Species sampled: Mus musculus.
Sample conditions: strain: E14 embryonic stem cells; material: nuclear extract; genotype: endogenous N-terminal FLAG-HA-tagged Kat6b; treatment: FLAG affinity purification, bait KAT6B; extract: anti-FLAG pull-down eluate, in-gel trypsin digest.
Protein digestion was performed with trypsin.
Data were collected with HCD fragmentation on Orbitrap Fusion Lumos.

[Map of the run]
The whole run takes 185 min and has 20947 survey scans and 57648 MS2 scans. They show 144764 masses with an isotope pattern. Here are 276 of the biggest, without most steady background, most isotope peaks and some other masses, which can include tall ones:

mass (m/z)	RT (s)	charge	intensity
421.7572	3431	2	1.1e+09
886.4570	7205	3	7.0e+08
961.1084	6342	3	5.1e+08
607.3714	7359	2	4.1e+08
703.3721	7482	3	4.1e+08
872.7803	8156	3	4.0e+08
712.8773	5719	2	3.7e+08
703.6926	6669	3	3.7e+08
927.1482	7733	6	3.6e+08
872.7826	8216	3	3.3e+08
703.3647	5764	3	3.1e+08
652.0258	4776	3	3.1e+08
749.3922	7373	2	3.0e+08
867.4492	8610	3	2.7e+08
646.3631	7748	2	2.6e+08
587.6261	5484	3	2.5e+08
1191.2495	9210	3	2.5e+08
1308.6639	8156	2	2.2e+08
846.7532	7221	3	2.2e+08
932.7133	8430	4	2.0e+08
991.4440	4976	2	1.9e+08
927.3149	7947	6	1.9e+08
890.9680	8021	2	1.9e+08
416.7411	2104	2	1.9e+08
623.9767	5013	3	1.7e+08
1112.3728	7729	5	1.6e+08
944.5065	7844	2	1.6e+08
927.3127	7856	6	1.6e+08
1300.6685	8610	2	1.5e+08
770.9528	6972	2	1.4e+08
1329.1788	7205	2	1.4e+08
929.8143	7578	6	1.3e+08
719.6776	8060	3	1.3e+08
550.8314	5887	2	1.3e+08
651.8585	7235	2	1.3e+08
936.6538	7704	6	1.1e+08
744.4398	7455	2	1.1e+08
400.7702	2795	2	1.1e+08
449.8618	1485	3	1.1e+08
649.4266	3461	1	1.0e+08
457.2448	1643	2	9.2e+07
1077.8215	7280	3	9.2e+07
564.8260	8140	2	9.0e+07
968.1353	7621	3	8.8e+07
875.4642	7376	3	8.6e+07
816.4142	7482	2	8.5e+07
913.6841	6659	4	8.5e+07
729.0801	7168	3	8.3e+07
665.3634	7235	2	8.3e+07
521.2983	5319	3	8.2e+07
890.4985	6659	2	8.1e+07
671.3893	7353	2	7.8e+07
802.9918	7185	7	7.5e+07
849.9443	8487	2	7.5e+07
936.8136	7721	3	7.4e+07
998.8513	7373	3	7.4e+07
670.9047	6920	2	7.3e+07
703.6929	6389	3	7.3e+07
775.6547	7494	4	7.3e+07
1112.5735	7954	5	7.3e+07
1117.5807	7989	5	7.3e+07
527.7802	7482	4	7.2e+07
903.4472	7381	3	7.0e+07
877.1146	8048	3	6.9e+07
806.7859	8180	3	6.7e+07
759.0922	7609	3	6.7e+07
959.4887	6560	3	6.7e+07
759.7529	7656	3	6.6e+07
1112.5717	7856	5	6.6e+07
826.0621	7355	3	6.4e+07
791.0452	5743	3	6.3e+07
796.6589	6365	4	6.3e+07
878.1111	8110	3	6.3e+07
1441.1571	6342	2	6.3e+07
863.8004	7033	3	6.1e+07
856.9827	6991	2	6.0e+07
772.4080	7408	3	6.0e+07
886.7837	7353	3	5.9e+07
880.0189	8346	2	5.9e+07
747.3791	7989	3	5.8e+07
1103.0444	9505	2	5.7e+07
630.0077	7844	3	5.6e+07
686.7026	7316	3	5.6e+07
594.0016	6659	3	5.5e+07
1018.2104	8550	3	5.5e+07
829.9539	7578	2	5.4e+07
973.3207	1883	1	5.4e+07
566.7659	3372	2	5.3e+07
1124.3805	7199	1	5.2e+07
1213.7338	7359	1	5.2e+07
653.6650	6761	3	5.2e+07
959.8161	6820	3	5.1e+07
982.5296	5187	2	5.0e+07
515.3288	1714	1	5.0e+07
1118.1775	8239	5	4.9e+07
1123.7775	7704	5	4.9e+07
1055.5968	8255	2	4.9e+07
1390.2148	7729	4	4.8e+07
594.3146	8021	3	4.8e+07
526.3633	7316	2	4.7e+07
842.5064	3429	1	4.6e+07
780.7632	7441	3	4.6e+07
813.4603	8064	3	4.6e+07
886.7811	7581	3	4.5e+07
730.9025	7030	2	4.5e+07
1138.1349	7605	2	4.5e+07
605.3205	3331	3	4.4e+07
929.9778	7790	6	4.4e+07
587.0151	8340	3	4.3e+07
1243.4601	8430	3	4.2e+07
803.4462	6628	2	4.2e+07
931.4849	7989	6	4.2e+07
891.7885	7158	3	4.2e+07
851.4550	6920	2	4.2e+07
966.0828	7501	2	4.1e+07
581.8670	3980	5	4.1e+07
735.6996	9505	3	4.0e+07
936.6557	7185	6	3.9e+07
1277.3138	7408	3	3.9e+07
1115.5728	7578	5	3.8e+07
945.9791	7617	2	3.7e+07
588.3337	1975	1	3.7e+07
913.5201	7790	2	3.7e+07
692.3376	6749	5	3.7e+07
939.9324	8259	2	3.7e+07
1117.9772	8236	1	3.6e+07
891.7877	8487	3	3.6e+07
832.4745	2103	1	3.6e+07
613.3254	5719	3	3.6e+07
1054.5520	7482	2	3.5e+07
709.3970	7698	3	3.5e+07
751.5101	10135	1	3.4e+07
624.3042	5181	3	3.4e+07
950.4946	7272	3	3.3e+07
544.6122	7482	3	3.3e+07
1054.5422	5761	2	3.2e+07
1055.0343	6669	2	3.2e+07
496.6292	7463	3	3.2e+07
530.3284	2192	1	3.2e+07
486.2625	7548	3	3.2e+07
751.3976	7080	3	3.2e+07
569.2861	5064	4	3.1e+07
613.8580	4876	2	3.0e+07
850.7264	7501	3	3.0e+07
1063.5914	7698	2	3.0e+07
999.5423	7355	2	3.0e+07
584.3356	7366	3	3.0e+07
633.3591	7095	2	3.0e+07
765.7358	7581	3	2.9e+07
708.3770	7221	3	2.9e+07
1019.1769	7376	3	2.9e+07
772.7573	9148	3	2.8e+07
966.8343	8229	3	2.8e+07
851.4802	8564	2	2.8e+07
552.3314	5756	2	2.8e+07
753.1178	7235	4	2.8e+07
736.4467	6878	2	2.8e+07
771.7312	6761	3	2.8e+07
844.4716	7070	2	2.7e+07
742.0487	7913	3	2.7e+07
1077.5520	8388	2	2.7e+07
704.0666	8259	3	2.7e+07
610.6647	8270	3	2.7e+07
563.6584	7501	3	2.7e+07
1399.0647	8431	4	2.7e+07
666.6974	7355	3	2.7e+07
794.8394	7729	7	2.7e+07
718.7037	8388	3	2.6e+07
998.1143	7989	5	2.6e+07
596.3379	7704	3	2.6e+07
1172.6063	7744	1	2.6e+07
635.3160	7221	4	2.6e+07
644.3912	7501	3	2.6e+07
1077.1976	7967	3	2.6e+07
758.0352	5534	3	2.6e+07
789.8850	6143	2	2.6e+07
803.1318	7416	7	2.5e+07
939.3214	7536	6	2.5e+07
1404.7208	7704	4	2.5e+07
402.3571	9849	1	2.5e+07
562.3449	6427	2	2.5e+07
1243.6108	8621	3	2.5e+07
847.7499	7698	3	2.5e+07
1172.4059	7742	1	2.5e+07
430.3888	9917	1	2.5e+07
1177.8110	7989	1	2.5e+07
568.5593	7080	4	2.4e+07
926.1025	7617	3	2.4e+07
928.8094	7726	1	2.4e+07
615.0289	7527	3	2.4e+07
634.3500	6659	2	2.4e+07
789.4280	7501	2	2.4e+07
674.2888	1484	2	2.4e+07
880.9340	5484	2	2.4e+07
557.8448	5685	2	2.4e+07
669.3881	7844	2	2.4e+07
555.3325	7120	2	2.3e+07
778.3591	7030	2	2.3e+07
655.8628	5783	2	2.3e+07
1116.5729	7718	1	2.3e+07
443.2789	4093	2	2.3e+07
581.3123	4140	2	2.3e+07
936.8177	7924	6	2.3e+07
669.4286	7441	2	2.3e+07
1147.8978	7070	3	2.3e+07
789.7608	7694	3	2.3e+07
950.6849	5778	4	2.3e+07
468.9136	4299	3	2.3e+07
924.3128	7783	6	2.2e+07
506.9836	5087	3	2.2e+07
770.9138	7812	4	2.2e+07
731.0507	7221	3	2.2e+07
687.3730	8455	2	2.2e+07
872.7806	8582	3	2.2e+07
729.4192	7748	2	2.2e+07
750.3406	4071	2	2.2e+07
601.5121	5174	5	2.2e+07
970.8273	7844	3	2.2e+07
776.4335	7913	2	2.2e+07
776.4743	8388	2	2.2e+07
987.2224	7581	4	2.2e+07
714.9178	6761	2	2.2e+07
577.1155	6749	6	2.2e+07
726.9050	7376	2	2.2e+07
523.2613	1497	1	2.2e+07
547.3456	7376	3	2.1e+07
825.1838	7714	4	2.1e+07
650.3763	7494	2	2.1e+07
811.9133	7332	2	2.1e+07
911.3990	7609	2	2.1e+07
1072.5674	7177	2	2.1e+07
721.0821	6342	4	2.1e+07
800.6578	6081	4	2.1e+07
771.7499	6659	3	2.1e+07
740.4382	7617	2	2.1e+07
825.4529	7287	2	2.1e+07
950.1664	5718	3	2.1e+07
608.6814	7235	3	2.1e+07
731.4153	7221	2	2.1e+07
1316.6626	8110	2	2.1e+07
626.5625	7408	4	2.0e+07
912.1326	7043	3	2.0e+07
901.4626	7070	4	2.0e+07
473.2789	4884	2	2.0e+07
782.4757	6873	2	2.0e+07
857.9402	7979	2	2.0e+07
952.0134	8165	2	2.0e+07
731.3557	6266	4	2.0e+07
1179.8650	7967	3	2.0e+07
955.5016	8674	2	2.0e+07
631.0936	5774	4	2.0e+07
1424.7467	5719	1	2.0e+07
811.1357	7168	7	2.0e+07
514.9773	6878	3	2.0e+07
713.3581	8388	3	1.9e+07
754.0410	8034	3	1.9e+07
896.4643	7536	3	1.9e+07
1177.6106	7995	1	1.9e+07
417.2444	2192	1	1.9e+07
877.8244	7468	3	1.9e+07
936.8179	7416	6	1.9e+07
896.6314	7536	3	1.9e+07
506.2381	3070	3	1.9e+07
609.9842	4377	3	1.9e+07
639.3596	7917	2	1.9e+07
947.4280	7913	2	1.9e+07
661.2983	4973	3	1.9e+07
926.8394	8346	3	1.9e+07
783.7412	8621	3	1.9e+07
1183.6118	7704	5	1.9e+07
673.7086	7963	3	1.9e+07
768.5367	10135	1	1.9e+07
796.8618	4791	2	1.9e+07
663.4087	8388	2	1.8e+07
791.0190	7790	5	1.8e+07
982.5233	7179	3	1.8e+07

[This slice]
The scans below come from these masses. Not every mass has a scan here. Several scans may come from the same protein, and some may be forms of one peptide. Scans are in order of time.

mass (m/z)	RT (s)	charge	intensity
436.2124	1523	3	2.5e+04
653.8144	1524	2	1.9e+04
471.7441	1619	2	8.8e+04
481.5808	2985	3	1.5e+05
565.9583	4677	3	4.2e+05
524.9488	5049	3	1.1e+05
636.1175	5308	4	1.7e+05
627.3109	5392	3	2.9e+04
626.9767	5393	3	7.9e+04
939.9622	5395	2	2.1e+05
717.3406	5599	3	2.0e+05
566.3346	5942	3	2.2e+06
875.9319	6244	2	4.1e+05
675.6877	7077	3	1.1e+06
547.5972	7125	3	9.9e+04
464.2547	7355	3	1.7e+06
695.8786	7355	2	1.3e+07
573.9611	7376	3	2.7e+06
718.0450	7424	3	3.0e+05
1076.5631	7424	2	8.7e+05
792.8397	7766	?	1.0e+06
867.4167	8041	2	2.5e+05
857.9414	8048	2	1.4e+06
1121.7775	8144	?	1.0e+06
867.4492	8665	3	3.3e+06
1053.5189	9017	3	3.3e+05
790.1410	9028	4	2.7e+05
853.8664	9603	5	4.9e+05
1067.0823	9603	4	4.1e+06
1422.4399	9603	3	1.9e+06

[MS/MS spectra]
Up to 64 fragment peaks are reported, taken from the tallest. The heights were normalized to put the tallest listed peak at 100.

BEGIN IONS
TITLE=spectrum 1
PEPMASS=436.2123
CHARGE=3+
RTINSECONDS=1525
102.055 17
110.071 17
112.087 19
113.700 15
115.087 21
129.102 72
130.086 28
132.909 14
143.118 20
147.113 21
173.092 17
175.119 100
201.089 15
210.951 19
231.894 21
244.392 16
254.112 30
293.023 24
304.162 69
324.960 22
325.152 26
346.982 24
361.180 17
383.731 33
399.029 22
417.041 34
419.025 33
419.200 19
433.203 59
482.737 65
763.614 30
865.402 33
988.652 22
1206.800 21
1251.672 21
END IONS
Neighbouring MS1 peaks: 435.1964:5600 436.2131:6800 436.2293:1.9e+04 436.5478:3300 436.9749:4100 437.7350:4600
Possible identities: {"EAAAVGSSSKDER": 0.99}
Fragment annotation: 102.055 a1, 112.087 imm R-17, 173.092 a2, 175.119 y1, 201.089 b2, 254.112 b3-18, 304.162 y2, 325.152 b4-18, 361.180 y6(2+), 433.203 y8(2+), 482.737 y9(2+), 865.402 y8

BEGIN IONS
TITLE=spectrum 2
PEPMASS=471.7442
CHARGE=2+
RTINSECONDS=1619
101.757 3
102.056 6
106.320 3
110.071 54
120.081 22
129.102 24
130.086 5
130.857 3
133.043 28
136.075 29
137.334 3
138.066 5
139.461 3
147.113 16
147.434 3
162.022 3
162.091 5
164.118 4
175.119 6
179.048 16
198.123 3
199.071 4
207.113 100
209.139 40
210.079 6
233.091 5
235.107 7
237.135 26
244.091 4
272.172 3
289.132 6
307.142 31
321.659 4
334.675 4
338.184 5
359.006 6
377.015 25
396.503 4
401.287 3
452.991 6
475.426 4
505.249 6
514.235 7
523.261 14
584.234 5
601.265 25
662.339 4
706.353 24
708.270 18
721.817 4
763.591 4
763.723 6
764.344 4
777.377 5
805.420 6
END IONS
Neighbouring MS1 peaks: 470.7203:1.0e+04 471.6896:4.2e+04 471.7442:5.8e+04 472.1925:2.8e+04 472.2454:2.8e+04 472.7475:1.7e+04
Possible identities: {"HVANTIC(cam)K": 0.99}
Fragment annotation: 110.071 imm H, 129.102 y1-18, 130.086 y1-17, 133.043 imm C(cam), 147.113 y1, 209.139 a2, 237.135 b2, 289.132 y2-18, 307.142 y2, 505.249 b5-18, 523.261 b5, 706.353 y6, 805.420 y7

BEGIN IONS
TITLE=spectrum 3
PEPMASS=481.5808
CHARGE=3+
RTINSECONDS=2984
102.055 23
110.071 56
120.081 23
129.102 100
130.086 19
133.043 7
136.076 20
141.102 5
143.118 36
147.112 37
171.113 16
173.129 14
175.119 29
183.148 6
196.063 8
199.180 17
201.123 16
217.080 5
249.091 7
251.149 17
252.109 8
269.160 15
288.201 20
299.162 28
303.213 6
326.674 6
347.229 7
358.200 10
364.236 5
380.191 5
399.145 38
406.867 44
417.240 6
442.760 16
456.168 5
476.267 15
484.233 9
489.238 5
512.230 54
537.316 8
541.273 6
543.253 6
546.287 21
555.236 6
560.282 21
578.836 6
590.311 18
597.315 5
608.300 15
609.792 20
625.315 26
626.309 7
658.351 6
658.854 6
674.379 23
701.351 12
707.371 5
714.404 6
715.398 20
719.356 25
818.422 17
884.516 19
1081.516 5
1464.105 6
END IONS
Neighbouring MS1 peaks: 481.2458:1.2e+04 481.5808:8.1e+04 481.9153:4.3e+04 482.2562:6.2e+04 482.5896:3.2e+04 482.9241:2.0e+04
Possible identities: {"C(cam)THLIVEENTVK": 0.98}
Fragment annotation: 102.055 imm E, 110.071 imm H, 129.102 y1-18, 130.086 y1-17, 133.043 a1, 147.112 y1, 347.229 y3, 364.236 int. HLI, 399.145 b3, 484.233 a4, 512.230 b4, 590.311 y5, 597.315 a5, 625.315 b5, 701.351 y6-18, 719.356 y6, 818.422 y7

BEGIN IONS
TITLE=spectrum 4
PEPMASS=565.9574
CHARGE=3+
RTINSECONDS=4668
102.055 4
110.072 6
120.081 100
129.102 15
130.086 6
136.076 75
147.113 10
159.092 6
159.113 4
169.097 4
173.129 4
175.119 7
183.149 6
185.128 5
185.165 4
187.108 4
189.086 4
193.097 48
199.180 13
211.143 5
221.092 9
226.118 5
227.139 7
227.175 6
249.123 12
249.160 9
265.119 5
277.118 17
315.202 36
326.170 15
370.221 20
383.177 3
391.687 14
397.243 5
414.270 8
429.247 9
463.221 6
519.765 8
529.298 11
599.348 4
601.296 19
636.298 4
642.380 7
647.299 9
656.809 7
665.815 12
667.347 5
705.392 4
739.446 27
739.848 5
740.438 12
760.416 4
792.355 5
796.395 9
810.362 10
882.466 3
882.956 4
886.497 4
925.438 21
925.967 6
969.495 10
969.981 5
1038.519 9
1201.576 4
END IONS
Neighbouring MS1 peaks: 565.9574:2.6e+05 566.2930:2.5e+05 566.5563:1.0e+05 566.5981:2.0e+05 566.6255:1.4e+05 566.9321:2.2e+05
Possible identities: {"TSDKNTYFPLDVPAK": 0.99}
Fragment annotation: 120.081 imm F, 129.102 y1-18, 130.086 y1-17, 136.076 imm Y, 147.113 y1, 169.097 int. PA, 183.149 int. PL-28, 189.086 b2, 211.143 int. PL, 265.119 b5-17(2+), 315.202 y3, 326.170 int. PLD, 370.221 y7(2+), 397.243 y4-17, 414.270 y4, 529.298 y5, 642.380 y6, 647.299 b6, 792.355 b7-18, 810.362 b7, 886.497 y8
Looks chimeric with: GYFEYIEENKYSR/3 at m/z 566.60, with 175.119 y1, 221.092 b2, 667.347 y5, 796.395 y6, 925.438 y7, 1038.519 y8, 1201.576 y9

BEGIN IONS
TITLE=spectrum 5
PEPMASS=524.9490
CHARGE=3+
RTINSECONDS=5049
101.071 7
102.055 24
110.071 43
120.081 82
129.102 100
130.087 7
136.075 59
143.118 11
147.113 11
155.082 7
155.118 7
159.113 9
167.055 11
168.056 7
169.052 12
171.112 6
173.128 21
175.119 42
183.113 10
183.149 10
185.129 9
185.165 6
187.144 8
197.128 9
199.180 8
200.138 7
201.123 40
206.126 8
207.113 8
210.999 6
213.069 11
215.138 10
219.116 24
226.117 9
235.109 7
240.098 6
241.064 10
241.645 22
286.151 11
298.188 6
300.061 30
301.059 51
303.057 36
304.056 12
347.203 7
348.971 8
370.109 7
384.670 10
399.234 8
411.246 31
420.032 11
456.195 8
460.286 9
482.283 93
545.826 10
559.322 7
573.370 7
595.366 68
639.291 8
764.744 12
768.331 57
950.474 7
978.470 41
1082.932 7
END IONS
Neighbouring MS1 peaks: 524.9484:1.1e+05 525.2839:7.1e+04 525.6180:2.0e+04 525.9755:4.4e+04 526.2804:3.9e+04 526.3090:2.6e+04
Possible identities: {"C(pyrocam)PELREPLLAHVR": 0.75}
Fragment annotation: 102.055 imm E, 110.071 imm H, 175.119 y1, 206.126 y3(2+), 213.069 a2, 241.064 b2, 241.645 y4(2+), 298.188 y5(2+), 370.109 b3, 384.670 b6(2+), 399.234 int. ELR, 411.246 y3, 482.283 y4, 545.826 y9(2+), 595.366 y5, 639.291 b5, 768.331 b6, 950.474 a8, 978.470 b8

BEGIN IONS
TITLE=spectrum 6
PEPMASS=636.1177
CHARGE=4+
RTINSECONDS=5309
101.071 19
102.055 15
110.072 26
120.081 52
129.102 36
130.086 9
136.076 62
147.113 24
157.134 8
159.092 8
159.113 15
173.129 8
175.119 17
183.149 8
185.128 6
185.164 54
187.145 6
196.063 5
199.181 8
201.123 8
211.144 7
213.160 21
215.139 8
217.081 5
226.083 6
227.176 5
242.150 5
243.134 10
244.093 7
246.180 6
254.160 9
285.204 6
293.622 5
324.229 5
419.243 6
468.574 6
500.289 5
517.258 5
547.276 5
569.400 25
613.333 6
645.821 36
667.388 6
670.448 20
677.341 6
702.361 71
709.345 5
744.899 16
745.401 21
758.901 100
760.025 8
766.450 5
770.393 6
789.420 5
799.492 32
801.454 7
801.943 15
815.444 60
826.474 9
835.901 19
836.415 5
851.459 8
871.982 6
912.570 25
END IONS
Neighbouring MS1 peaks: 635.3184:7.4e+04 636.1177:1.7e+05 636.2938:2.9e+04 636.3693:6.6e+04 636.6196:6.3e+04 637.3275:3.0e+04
Possible identities: {"RPHQNTSRPSELLLLETPLIVK": 0.90}
Fragment annotation: 101.071 imm Q, 102.055 imm E, 110.072 imm H, 129.102 y1-18, 130.086 y1-17, 147.113 y1, 183.149 int. PL-28, 185.164 int. IV-28, 199.181 int. LL-28, 211.144 int. PL, 213.160 int. IV, 215.139 int. EL-28, 217.081 int. SE, 227.176 int. LL, 243.134 int. EL, 246.180 y2, 254.160 b2, 285.204 y5(2+), 324.229 int. PLI, 468.574 b12(3+), 569.400 y5, 645.821 b11(2+), 670.448 y6, 702.361 b12(2+), 758.901 b13(2+), 799.492 y7, 815.444 b14(2+), 871.982 b15(2+), 912.570 y8

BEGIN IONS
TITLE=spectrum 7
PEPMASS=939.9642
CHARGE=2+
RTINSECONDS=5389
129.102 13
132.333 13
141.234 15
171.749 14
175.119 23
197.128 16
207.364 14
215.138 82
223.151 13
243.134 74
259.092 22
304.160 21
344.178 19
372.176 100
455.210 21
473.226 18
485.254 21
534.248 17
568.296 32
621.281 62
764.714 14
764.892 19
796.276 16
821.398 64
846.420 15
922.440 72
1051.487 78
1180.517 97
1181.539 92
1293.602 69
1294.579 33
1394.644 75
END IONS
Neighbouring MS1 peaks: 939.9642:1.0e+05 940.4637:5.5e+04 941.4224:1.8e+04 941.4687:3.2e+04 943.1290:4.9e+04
Possible identities: {"LEELTLEETSISTEER": 0.99}
Fragment annotation: 175.119 y1, 215.138 a2, 243.134 b2, 259.092 int. EE, 304.160 y2, 344.178 a3, 372.176 b3, 485.254 b4, 534.248 y4, 568.296 b5-18, 621.281 y5, 821.398 y7, 922.440 y8, 1051.487 y9, 1180.517 y10, 1293.602 y11, 1394.644 y12

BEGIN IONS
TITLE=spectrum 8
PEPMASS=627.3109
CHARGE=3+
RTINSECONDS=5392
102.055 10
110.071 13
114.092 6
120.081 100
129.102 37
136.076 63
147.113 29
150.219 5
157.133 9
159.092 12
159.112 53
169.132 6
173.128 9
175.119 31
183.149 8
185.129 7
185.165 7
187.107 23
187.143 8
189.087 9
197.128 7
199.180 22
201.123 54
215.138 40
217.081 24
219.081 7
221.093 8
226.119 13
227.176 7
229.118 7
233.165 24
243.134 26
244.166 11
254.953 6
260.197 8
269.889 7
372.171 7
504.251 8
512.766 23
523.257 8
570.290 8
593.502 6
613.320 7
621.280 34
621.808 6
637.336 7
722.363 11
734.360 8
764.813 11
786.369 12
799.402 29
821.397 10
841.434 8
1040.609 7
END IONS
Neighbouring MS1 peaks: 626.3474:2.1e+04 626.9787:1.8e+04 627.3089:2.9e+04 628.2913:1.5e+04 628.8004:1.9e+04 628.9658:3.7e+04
Possible identities: {"LEELTLEETSISTEER as its M+1 isotope": 0.90}
Fragment annotation: 102.055 imm E, 175.119 y1, 215.138 a2, 243.134 b2, 372.171 b3, 621.280 y5, 734.360 y6, 821.397 y7

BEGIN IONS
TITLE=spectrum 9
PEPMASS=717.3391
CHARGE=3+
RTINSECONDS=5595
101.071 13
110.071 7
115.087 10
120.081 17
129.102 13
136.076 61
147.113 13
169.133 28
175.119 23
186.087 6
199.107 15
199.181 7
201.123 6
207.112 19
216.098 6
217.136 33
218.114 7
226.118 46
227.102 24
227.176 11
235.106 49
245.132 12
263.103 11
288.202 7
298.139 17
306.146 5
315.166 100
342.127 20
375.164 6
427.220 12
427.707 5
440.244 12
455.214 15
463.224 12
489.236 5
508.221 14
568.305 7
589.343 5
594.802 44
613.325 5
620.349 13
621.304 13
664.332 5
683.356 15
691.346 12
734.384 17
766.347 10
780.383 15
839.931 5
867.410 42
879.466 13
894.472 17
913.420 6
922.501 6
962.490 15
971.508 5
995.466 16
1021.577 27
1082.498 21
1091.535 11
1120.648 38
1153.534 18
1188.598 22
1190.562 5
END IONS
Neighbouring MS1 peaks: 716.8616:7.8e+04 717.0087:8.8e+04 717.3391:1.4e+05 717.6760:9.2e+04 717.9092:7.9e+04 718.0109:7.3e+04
Possible identities: {"YAASLGQYAAASQSC(cam)NFALR as its M+1 isotope": 0.99}
Fragment annotation: 101.071 imm Q, 120.081 imm F, 136.076 imm Y, 175.119 y1, 207.112 a2, 235.106 b2, 288.202 y2, 306.146 b3, 375.164 b4-18, 489.236 y8-18(2+), 620.349 y5, 691.346 b7, 780.383 y6, 867.410 y7, 913.420 y17-18(2+), 995.466 y8, 1082.498 y9, 1153.534 y10

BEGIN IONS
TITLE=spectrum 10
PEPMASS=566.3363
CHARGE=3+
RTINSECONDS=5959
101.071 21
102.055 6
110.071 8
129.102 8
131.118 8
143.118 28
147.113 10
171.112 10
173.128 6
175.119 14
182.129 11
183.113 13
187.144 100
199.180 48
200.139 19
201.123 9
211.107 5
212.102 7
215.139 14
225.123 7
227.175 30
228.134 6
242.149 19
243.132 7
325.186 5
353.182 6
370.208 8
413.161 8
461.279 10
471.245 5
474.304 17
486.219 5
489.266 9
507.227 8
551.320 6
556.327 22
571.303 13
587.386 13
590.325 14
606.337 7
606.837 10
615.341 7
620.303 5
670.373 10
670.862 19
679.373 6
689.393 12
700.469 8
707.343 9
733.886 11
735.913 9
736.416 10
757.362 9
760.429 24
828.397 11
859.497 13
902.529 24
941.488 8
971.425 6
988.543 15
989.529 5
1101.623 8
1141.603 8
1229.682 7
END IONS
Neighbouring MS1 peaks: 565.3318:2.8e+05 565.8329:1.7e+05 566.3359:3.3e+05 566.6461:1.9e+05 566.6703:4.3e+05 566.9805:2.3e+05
Possible identities: {"LLLQQLEVAVETGKR": 0.99}
Fragment annotation: 101.071 imm Q, 102.055 imm E, 175.119 y1, 199.180 a2, 227.175 b2, 370.208 int. LQQ, 461.279 y4, 551.320 y10(2+), 590.325 y5, 606.337 y11-18(2+), 606.837 y11-17(2+), 615.341 y11(2+), 670.373 y12-18(2+), 670.862 y12-17(2+), 679.373 y12(2+), 689.393 y6, 735.913 y13(2+), 736.416 y13(2+) 13C, 760.429 y7, 859.497 y8, 988.543 y9, 1101.623 y10, 1229.682 y11
Looks chimeric with: TIQTISLLAHLAC(cam)EK/3 at m/z 566.65, with 147.113 y1, 215.139 b2, 620.303 y5, 757.362 y6, 828.397 y7, 941.488 y8, 1141.603 y10

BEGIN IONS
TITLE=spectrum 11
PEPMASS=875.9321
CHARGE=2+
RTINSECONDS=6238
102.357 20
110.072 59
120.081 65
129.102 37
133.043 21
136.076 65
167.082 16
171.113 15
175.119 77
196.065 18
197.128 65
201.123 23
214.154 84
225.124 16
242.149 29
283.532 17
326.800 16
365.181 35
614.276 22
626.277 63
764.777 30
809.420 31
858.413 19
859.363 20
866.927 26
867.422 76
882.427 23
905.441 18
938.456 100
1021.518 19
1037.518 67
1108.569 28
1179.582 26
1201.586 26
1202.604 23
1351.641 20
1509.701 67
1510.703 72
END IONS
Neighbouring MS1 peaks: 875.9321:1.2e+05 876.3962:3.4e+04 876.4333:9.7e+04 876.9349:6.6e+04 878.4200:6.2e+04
Possible identities: {"QIGTGDAAVEAFSELSR": 0.99}
Fragment annotation: 120.081 imm F, 171.113 int. IG, 175.119 y1, 201.123 int. LS, 214.154 a2, 225.124 b2-17, 242.149 b2, 626.277 b7-17, 809.420 y7, 866.927 precursor-18(2+), 867.422 precursor-17(2+), 938.456 y8, 1037.518 y9, 1108.569 y10, 1179.582 y11, 1351.641 y13, 1509.701 y15, 1510.703 y15 13C

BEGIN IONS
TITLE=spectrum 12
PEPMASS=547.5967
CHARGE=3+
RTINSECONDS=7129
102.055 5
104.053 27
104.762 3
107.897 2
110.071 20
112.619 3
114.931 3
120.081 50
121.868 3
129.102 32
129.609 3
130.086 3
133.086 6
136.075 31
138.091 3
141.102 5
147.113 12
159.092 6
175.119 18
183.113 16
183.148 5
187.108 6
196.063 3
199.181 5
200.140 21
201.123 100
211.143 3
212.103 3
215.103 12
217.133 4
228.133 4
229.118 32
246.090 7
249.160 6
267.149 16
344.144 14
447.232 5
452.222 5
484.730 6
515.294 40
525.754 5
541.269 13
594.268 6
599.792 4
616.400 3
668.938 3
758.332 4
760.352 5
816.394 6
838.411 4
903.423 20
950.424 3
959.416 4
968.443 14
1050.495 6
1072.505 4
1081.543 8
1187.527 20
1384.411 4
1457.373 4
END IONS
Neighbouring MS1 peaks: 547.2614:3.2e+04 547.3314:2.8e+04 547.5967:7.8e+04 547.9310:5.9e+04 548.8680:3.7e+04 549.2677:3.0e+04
Possible identities: {"DLDVFFSWDPKDR as its M+1 isotope": 0.99}
Fragment annotation: 120.081 imm F, 159.092 imm W, 175.119 y1, 187.108 int. DV-28, 201.123 a2, 215.103 int. DV, 229.118 b2, 344.144 b3, 452.222 y7(2+), 515.294 y4, 525.754 y8(2+), 541.269 precursor-18(3+), 816.394 y6, 903.423 y7, 1050.495 y8

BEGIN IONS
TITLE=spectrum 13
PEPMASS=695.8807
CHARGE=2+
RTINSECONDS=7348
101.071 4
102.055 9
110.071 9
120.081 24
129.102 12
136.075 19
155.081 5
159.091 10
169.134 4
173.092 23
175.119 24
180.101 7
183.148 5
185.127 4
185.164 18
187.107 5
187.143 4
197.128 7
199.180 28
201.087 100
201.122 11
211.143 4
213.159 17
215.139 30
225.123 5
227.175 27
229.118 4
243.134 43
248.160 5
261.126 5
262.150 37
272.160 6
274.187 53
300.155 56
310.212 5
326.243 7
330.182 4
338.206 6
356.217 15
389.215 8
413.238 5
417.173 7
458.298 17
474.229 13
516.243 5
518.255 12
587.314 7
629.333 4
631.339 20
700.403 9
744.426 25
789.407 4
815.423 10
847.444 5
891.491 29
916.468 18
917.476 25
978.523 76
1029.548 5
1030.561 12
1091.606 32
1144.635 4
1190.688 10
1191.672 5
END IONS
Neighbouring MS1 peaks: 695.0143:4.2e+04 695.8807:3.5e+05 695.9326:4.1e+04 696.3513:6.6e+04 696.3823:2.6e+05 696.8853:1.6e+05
Possible identities: {"AEVLSFILEDVR": 0.99}
Fragment annotation: 102.055 imm E, 120.081 imm F, 173.092 a2, 175.119 y1, 185.164 int. VL-28, 199.180 int. IL-28, 201.087 b2, 201.122 int. LS, 213.159 int. VL, 215.139 int. LE-28, 225.123 int. LE-18, 227.175 int. IL, 229.118 int. EV, 243.134 int. LE, 272.160 a3, 274.187 y2, 300.155 b3, 338.206 int. ILE-18, 356.217 int. ILE, 389.215 y3, 413.238 b4, 518.255 y4, 629.333 b6-18, 631.339 y5, 744.426 y6, 891.491 y7, 978.523 y8, 1091.606 y9

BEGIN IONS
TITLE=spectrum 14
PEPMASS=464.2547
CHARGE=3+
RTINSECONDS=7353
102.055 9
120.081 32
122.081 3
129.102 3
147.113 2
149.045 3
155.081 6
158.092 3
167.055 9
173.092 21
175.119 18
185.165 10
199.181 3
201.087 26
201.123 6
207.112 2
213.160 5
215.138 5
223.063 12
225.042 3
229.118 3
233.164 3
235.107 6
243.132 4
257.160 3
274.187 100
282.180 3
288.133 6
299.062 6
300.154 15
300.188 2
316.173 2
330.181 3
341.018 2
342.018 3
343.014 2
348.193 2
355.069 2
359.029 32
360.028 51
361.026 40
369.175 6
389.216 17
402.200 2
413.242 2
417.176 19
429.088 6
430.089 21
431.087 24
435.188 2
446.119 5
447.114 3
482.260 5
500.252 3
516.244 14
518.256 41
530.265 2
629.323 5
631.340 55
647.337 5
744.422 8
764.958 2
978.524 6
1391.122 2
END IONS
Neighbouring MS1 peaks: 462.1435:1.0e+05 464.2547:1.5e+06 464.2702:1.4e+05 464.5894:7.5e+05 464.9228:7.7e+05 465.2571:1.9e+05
The same neutral mass as scan 13, in a different charge state and at about the same time. Recurring here: scan 13's b4, y1, y2, y3, y4, y5, y6 and y8.
Possible identities: {"AEVLSFILEDVR": 0.99}
Fragment annotation: 102.055 imm E, 120.081 imm F, 158.092 y1-17, 173.092 a2, 175.119 y1, 185.165 int. VL-28, 201.087 b2, 201.123 int. LS, 207.112 int. SF-28, 213.160 int. VL, 215.138 int. LE-28, 229.118 int. EV, 235.107 int. SF, 243.132 int. LE, 257.160 y2-17, 274.187 y2, 300.154 b3, 316.173 y5(2+), 330.181 int. LSF-18, 348.193 int. LSF, 389.216 y3, 413.242 b4, 482.260 b5-18, 518.256 y4, 629.323 b6-18, 631.340 y5, 647.337 b6, 744.422 y6, 978.524 y8

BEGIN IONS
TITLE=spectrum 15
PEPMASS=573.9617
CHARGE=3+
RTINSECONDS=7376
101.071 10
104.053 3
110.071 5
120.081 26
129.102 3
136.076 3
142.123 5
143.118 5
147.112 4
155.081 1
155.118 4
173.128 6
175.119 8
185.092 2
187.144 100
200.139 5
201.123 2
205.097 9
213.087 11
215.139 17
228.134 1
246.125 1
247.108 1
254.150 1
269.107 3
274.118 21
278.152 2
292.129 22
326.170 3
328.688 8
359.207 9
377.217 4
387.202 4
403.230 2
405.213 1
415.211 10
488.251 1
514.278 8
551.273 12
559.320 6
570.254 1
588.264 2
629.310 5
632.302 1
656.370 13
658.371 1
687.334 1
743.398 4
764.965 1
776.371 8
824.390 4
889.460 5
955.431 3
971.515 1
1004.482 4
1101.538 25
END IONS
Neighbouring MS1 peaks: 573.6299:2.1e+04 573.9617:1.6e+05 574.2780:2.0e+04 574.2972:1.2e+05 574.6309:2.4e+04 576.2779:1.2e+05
Possible identities: {"TIFGSIPDIFDVHMK": 0.99}
Fragment annotation: 104.053 imm M, 110.071 imm H, 120.081 imm F, 129.102 y1-18, 147.112 y1, 173.128 int. SI-28, 185.092 int. PD-28, 187.144 a2, 201.123 int. SI, 205.097 int. FG, 213.087 int. PD, 215.139 b2, 269.107 int. HM, 274.118 int. FGS-18, 278.152 y2, 292.129 int. FGS, 326.170 int. IPD, 405.213 int. IFGS, 415.211 y3, 488.251 b5-18, 514.278 y4, 551.273 y9(2+), 588.264 int. PDIFD, 629.310 y5, 687.334 int. PDIFDV, 776.371 y6, 889.460 y7, 1004.482 y8, 1101.538 y9

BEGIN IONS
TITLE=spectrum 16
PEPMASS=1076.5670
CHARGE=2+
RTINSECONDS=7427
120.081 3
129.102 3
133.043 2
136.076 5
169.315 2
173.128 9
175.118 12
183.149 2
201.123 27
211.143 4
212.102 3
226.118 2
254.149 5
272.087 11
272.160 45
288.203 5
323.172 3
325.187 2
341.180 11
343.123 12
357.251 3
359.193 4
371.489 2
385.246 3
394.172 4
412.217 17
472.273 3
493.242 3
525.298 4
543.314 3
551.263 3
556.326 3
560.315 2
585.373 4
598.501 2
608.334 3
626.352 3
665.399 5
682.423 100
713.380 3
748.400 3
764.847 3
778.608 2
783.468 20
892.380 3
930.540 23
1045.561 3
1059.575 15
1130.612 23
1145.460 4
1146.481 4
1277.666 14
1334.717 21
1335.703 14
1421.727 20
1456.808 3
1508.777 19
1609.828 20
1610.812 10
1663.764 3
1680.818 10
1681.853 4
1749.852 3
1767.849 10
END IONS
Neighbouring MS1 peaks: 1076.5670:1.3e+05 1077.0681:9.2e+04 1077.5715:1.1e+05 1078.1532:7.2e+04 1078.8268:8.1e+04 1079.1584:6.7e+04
Possible identities: {"SLALSATSSGFAEFTPPSILR": 0.99}
Fragment annotation: 120.081 imm F, 173.128 a2, 175.118 y1, 201.123 b2, 254.149 b3-18, 272.160 b3, 288.203 y2, 357.251 a4, 385.246 b4, 472.273 b5, 525.298 b6-18, 543.314 b6, 585.373 y5, 626.352 b7-18, 665.399 y6-17, 682.423 y6, 713.380 b8-18, 783.468 y7, 930.540 y8, 1059.575 y9, 1130.612 y10, 1277.666 y11, 1334.717 y12, 1421.727 y13, 1508.777 y14, 1609.828 y15, 1749.852 y17-18

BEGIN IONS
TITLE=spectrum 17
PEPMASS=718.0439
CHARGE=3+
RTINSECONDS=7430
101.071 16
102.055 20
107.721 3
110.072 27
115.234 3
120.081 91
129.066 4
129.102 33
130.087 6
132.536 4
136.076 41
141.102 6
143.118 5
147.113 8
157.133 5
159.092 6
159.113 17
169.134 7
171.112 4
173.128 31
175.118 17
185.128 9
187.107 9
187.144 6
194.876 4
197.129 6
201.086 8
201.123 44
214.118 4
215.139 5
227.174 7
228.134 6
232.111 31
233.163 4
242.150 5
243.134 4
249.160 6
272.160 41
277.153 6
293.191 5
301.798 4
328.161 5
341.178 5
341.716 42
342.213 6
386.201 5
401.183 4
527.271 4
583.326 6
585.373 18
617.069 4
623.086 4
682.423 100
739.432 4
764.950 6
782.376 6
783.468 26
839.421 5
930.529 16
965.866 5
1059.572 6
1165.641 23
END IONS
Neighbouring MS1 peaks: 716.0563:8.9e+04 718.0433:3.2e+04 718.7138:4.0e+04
Same neutral mass as scan 16, at another charge and at about the same time. The peaks in common include that scan's b2, b3, y1, y5, y6, y7, y8 and y9.
Possible identities: {"SLALSATSSGFAEFTPPSILR": 0.90}
Fragment annotation: 102.055 imm E, 120.081 imm F, 157.133 int. LA-28, 173.128 a2, 175.118 y1, 185.128 int. LA, 201.086 int. AE, 201.123 b2, 227.174 int. IL, 272.160 b3, 293.191 y5(2+), 341.716 y6(2+), 585.373 y5, 682.423 y6, 783.468 y7, 930.529 y8, 1059.572 y9

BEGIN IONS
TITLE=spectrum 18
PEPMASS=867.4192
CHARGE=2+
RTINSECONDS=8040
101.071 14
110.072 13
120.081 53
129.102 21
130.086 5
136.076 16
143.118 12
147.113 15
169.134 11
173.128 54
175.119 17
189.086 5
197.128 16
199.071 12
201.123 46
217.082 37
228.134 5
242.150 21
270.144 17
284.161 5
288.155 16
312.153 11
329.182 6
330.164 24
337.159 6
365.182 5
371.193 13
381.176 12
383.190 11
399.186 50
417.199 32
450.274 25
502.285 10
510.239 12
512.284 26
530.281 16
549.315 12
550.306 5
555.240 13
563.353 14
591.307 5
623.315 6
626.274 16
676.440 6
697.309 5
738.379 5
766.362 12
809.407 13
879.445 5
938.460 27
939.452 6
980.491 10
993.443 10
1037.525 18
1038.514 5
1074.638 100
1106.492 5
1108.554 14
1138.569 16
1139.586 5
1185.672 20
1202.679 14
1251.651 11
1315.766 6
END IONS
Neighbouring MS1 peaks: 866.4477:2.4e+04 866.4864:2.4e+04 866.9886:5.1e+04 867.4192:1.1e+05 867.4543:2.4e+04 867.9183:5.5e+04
Against scan 11, the neutral mass is about 17.03 Da lighter. Shared peaks include that scan's y1, y7, y8, y9 and y10.
Possible identities: {"(pyro)-QIGTGDAAVEAFSELSR": 0.99}
Fragment annotation: 101.071 imm Q, 120.081 imm F, 175.119 y1, 197.128 a2, 242.150 int. AAV, 312.153 int. SEL-18, 329.182 int. IGTG, 330.164 int. SEL, 365.182 b4-18, 371.193 int. AAVE, 383.190 b4, 417.199 int. SELS, 555.240 b6, 591.307 y5, 626.274 b7, 697.309 b8, 738.379 y6, 809.407 y7, 938.460 y8, 1037.525 y9, 1108.554 y10
Looks chimeric with: AQHIVPC(cam)TISQLLSATLTDEVFR/3 at m/z 867.12, with 337.159 b3, 549.315 b5, 1138.569 y10, 1251.651 y11

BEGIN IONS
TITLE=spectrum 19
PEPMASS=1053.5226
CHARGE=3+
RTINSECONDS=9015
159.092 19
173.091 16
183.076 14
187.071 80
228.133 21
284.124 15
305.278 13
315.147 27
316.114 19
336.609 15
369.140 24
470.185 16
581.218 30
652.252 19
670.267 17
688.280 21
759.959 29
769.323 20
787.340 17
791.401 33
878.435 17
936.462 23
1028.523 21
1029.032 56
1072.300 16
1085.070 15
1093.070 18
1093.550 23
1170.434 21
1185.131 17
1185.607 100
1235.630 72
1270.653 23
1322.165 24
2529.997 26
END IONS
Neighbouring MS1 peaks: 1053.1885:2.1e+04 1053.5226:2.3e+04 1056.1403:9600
Possible identities: {"EAGEETAVWQALTLLEEGLTHSPSNAQFK as its M+2 isotope": 0.90}
Fragment annotation: 159.092 imm W, 173.091 a2, 183.076 b2-18, 316.114 int. GEE, 369.140 b4-18, 670.267 b7-18, 688.280 b7, 769.323 b8-18, 787.340 b8, 791.401 y7, 878.435 y8, 936.462 y17(2+), 1028.523 y19(2+), 1029.032 y19(2+) 13C, 1185.607 y21(2+), 1270.653 y23(2+)

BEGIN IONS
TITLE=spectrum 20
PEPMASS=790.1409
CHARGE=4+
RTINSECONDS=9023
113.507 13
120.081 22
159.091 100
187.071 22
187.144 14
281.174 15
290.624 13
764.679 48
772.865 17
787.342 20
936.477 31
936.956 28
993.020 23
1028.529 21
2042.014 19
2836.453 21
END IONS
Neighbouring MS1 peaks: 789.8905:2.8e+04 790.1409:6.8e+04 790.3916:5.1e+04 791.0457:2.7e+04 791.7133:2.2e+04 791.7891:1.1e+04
Possible identities: {"EAGEETAVWQALTLLEEGLTHSPSNAQFK as its M+1 isotope": 0.60}
Fragment annotation: 120.081 imm F, 159.091 imm W, 187.071 int. GE, 772.865 y14(2+), 787.342 b8, 936.477 y17(2+), 993.020 y18(2+), 1028.529 y19(2+)

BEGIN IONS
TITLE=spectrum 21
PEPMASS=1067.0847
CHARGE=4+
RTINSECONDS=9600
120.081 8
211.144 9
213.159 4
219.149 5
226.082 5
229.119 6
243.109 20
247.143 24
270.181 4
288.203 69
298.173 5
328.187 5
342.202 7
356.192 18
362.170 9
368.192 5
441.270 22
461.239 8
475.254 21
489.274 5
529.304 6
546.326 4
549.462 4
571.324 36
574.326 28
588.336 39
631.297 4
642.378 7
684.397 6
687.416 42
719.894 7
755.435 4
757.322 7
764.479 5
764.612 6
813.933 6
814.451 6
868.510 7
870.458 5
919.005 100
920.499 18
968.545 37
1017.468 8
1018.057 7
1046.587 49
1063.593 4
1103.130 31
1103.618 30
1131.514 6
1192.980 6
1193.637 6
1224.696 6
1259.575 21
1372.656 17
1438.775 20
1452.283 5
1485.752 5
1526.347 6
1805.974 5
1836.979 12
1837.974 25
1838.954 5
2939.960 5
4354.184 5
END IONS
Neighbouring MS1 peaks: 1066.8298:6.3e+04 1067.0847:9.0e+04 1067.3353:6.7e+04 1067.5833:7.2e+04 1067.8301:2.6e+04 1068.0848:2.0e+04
Possible identities: {"VFVDLLPAAQC(cam)TQFINQLLGVVPLSTPTEDKLALPADIR as its M+2 isotope": 0.85}
Fragment annotation: 120.081 imm F, 211.144 int. LP, 219.149 a2, 229.119 int. DL, 243.109 int. NQ, 247.143 b2, 270.181 int. LGV, 288.203 y2, 298.173 int. PLS, 328.187 int. VDL, 342.202 int. DLL, 356.192 int. INQ, 362.170 int. FVD, 368.192 int. PAAQ, 441.270 int. VDLL, 461.239 b4, 475.254 int. FVDL, 546.326 a5, 571.324 y5, 574.326 b5, 684.397 y6, 687.416 b6, 719.894 y13(2+), 755.435 y7, 813.933 y15(2+), 868.510 y8, 919.005 y17(2+), 968.545 y18(2+), 1018.057 y19(2+), 1046.587 y20(2+), 1103.130 y21(2+), 1192.980 y33(3+), 1438.775 y13, 1836.979 y17, 1837.974 b34-18(2+)

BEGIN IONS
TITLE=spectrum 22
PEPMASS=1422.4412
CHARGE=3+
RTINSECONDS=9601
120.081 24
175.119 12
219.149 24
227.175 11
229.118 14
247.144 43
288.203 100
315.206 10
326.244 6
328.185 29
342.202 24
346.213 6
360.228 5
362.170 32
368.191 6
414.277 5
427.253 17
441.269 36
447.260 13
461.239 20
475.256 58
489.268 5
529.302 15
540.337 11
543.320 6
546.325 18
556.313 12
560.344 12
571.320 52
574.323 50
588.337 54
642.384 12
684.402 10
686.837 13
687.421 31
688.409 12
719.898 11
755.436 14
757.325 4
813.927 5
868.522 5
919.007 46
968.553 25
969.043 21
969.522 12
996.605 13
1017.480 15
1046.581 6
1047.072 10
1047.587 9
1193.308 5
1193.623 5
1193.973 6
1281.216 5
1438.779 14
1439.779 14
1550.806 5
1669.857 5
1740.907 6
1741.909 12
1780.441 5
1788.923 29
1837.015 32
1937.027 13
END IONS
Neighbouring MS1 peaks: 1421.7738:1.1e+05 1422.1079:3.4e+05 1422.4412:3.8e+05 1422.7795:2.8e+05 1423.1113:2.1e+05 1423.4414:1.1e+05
Possible identities: {"VFVDLLPAAQC(cam)TQFIN(deam)QLLGVVPLSTPTEDKLALPADIR as its M+1 isotope": 0.50, "VFVDLLPAAQC(cam)TQFINQLLGVVPLSTPTEDKLALPADIR as its M+2 isotope": 0.25, "VFVDLLPAAQC(cam)TQFINQ(deam)LLGVVPLSTPTEDKLALPADIR as its M+1 isotope": 0.10}
Fragment annotation (first sequence): 120.081 imm F, 175.119 y1, 219.149 a2, 227.175 int. LL, 229.118 int. DL, 247.144 b2, 288.203 y2, 328.185 int. VDL, 342.202 int. DLL, 346.213 b3, 362.170 int. FVD, 368.191 int. PAAQ, 441.269 int. VDLL, 461.239 b4, 475.256 int. FVDL, 546.325 a5, 556.313 b5-18, 571.320 y5, 574.323 b5, 684.402 y6, 719.898 y13(2+), 755.436 y7, 813.927 y15(2+), 868.522 y8, 919.007 y17(2+), 968.553 y18(2+), 996.605 y9, 1046.581 y20(2+), 1281.216 y24(2+), 1438.779 y13, 1439.779 y13 13C, 1669.857 y30(2+), 1740.907 y32(2+), 1780.441 y33-18(2+), 1837.015 y17

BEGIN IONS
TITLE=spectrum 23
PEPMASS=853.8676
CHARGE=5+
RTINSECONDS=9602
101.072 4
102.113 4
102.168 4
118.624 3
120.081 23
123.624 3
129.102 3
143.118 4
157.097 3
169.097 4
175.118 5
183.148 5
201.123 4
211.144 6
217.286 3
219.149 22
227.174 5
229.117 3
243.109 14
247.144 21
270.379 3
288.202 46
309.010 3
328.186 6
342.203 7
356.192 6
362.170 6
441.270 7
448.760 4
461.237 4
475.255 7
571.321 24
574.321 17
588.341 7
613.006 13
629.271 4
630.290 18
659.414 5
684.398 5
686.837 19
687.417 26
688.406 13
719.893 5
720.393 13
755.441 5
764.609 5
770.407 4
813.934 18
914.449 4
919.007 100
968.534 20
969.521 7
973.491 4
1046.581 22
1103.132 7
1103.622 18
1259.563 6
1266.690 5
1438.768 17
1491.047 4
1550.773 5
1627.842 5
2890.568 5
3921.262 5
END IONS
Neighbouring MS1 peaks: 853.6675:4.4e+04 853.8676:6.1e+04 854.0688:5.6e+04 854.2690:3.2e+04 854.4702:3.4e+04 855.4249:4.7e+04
Possible identities: {"VFVDLLPAAQC(cam)TQFINQLLGVVPLSTPTEDKLALPADIR as its M+2 isotope": 0.90}
Fragment annotation: 101.072 imm Q, 120.081 imm F, 129.102 int. GV-28, 157.097 int. GV, 169.097 int. PA, 175.118 y1, 183.148 int. LP-28, 201.123 int. LS, 211.144 int. LP, 219.149 a2, 227.174 int. LL, 229.117 int. DL, 243.109 int. NQ, 247.144 b2, 288.202 y2, 328.186 int. VDL, 342.203 int. DLL, 356.192 int. INQ, 362.170 int. FVD, 441.270 int. VDLL, 461.237 b4, 475.255 int. FVDL, 571.321 y5, 574.321 b5, 613.006 y17(3+), 629.271 int. PAAQC(cam)T, 659.414 a6, 684.398 y6, 687.417 b6, 719.893 y13(2+), 720.393 y13(2+) 13C, 755.441 y7, 770.407 y14(2+), 813.934 y15(2+), 919.007 y17(2+), 968.534 y18(2+), 1046.581 y20(2+), 1103.132 y21(2+), 1438.768 y13

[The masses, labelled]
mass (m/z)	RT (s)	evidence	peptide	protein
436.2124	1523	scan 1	EAAAVGSSSKDER	Sympk
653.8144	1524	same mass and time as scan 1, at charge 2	EAAAVGSSSKDER	Sympk
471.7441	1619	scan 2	HVANTIC(cam)K	Ect2
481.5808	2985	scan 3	C(cam)THLIVEENTVK	Ect2
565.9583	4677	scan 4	TSDKNTYFPLDVPAK	Ahctf1
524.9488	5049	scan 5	C(pyrocam)PELREPLLAHVR (uncertain)	Sympk, if the peptide is right
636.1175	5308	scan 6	RPHQNTSRPSELLLLETPLIVK	Ahctf1
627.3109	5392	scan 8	LEELTLEETSISTEER as its M+1 isotope	Naa25
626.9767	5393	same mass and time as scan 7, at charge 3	LEELTLEETSISTEER	Naa25
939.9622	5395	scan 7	LEELTLEETSISTEER	Naa25
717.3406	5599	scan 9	YAASLGQYAAASQSC(cam)NFALR as its M+1 isotope	Naa25
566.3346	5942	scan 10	LLLQQLEVAVETGKR	Naa25
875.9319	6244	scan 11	QIGTGDAAVEAFSELSR	Ahctf1
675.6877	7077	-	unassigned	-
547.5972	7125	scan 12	DLDVFFSWDPKDR as its M+1 isotope	Naa25
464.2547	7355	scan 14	AEVLSFILEDVR	Sympk
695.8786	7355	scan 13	AEVLSFILEDVR	Sympk
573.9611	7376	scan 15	TIFGSIPDIFDVHMK	Ect2
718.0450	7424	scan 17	SLALSATSSGFAEFTPPSILR	Ahctf1
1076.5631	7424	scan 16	SLALSATSSGFAEFTPPSILR	Ahctf1
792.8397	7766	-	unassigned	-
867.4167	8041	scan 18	(pyro)-QIGTGDAAVEAFSELSR	Ahctf1
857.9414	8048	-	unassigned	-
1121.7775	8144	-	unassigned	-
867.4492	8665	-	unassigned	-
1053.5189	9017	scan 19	EAGEETAVWQALTLLEEGLTHSPSNAQFK as its M+2 isotope	Naa25
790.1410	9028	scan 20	EAGEETAVWQALTLLEEGLTHSPSNAQFK as its M+1 isotope (uncertain)	Naa25, if the peptide is right
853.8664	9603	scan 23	VFVDLLPAAQC(cam)TQFINQLLGVVPLSTPTEDKLALPADIR as its M+2 isotope	Naa25
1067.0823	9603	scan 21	VFVDLLPAAQC(cam)TQFINQLLGVVPLSTPTEDKLALPADIR as its M+2 isotope	Naa25
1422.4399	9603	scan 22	VFVDLLPAAQC(cam)TQFIN(deam)QLLGVVPLSTPTEDKLALPADIR as its M+1 isotope (uncertain)	Naa25

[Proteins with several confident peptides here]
- Scans 1, 13 and 14: 2 peptides of Symplekin (Sympk, Q80X82). These scans cover residues 602-613 and 1247-1259 of its 1288 residues. Scan 5 may belong here too.
- Scans 2, 3 and 15: 3 peptides of Protein ECT2 (Ect2, Q07139). These scans cover residues 308-319, 500-514 and 790-797 of its 913 residues.
- Scans 4, 6, 11, 16, 17 and 18: 4 peptides of Protein ELYS (Ahctf1, Q8CJF7). These scans cover residues 1159-1180, 1184-1204, 1277-1291 and 1386-1402 of its 2243 residues.
- Scans 7, 8, 9, 10, 12, 19, 21, 22 and 23: 6 peptides of N-alpha-acetyltransferase 25, NatB auxiliary subunit (Naa25, Q8BWZ3). These scans cover residues 371-409, 481-509, 549-568, 657-669, 729-743 and 920-935 of its 972 residues. Scan 20 may belong here too.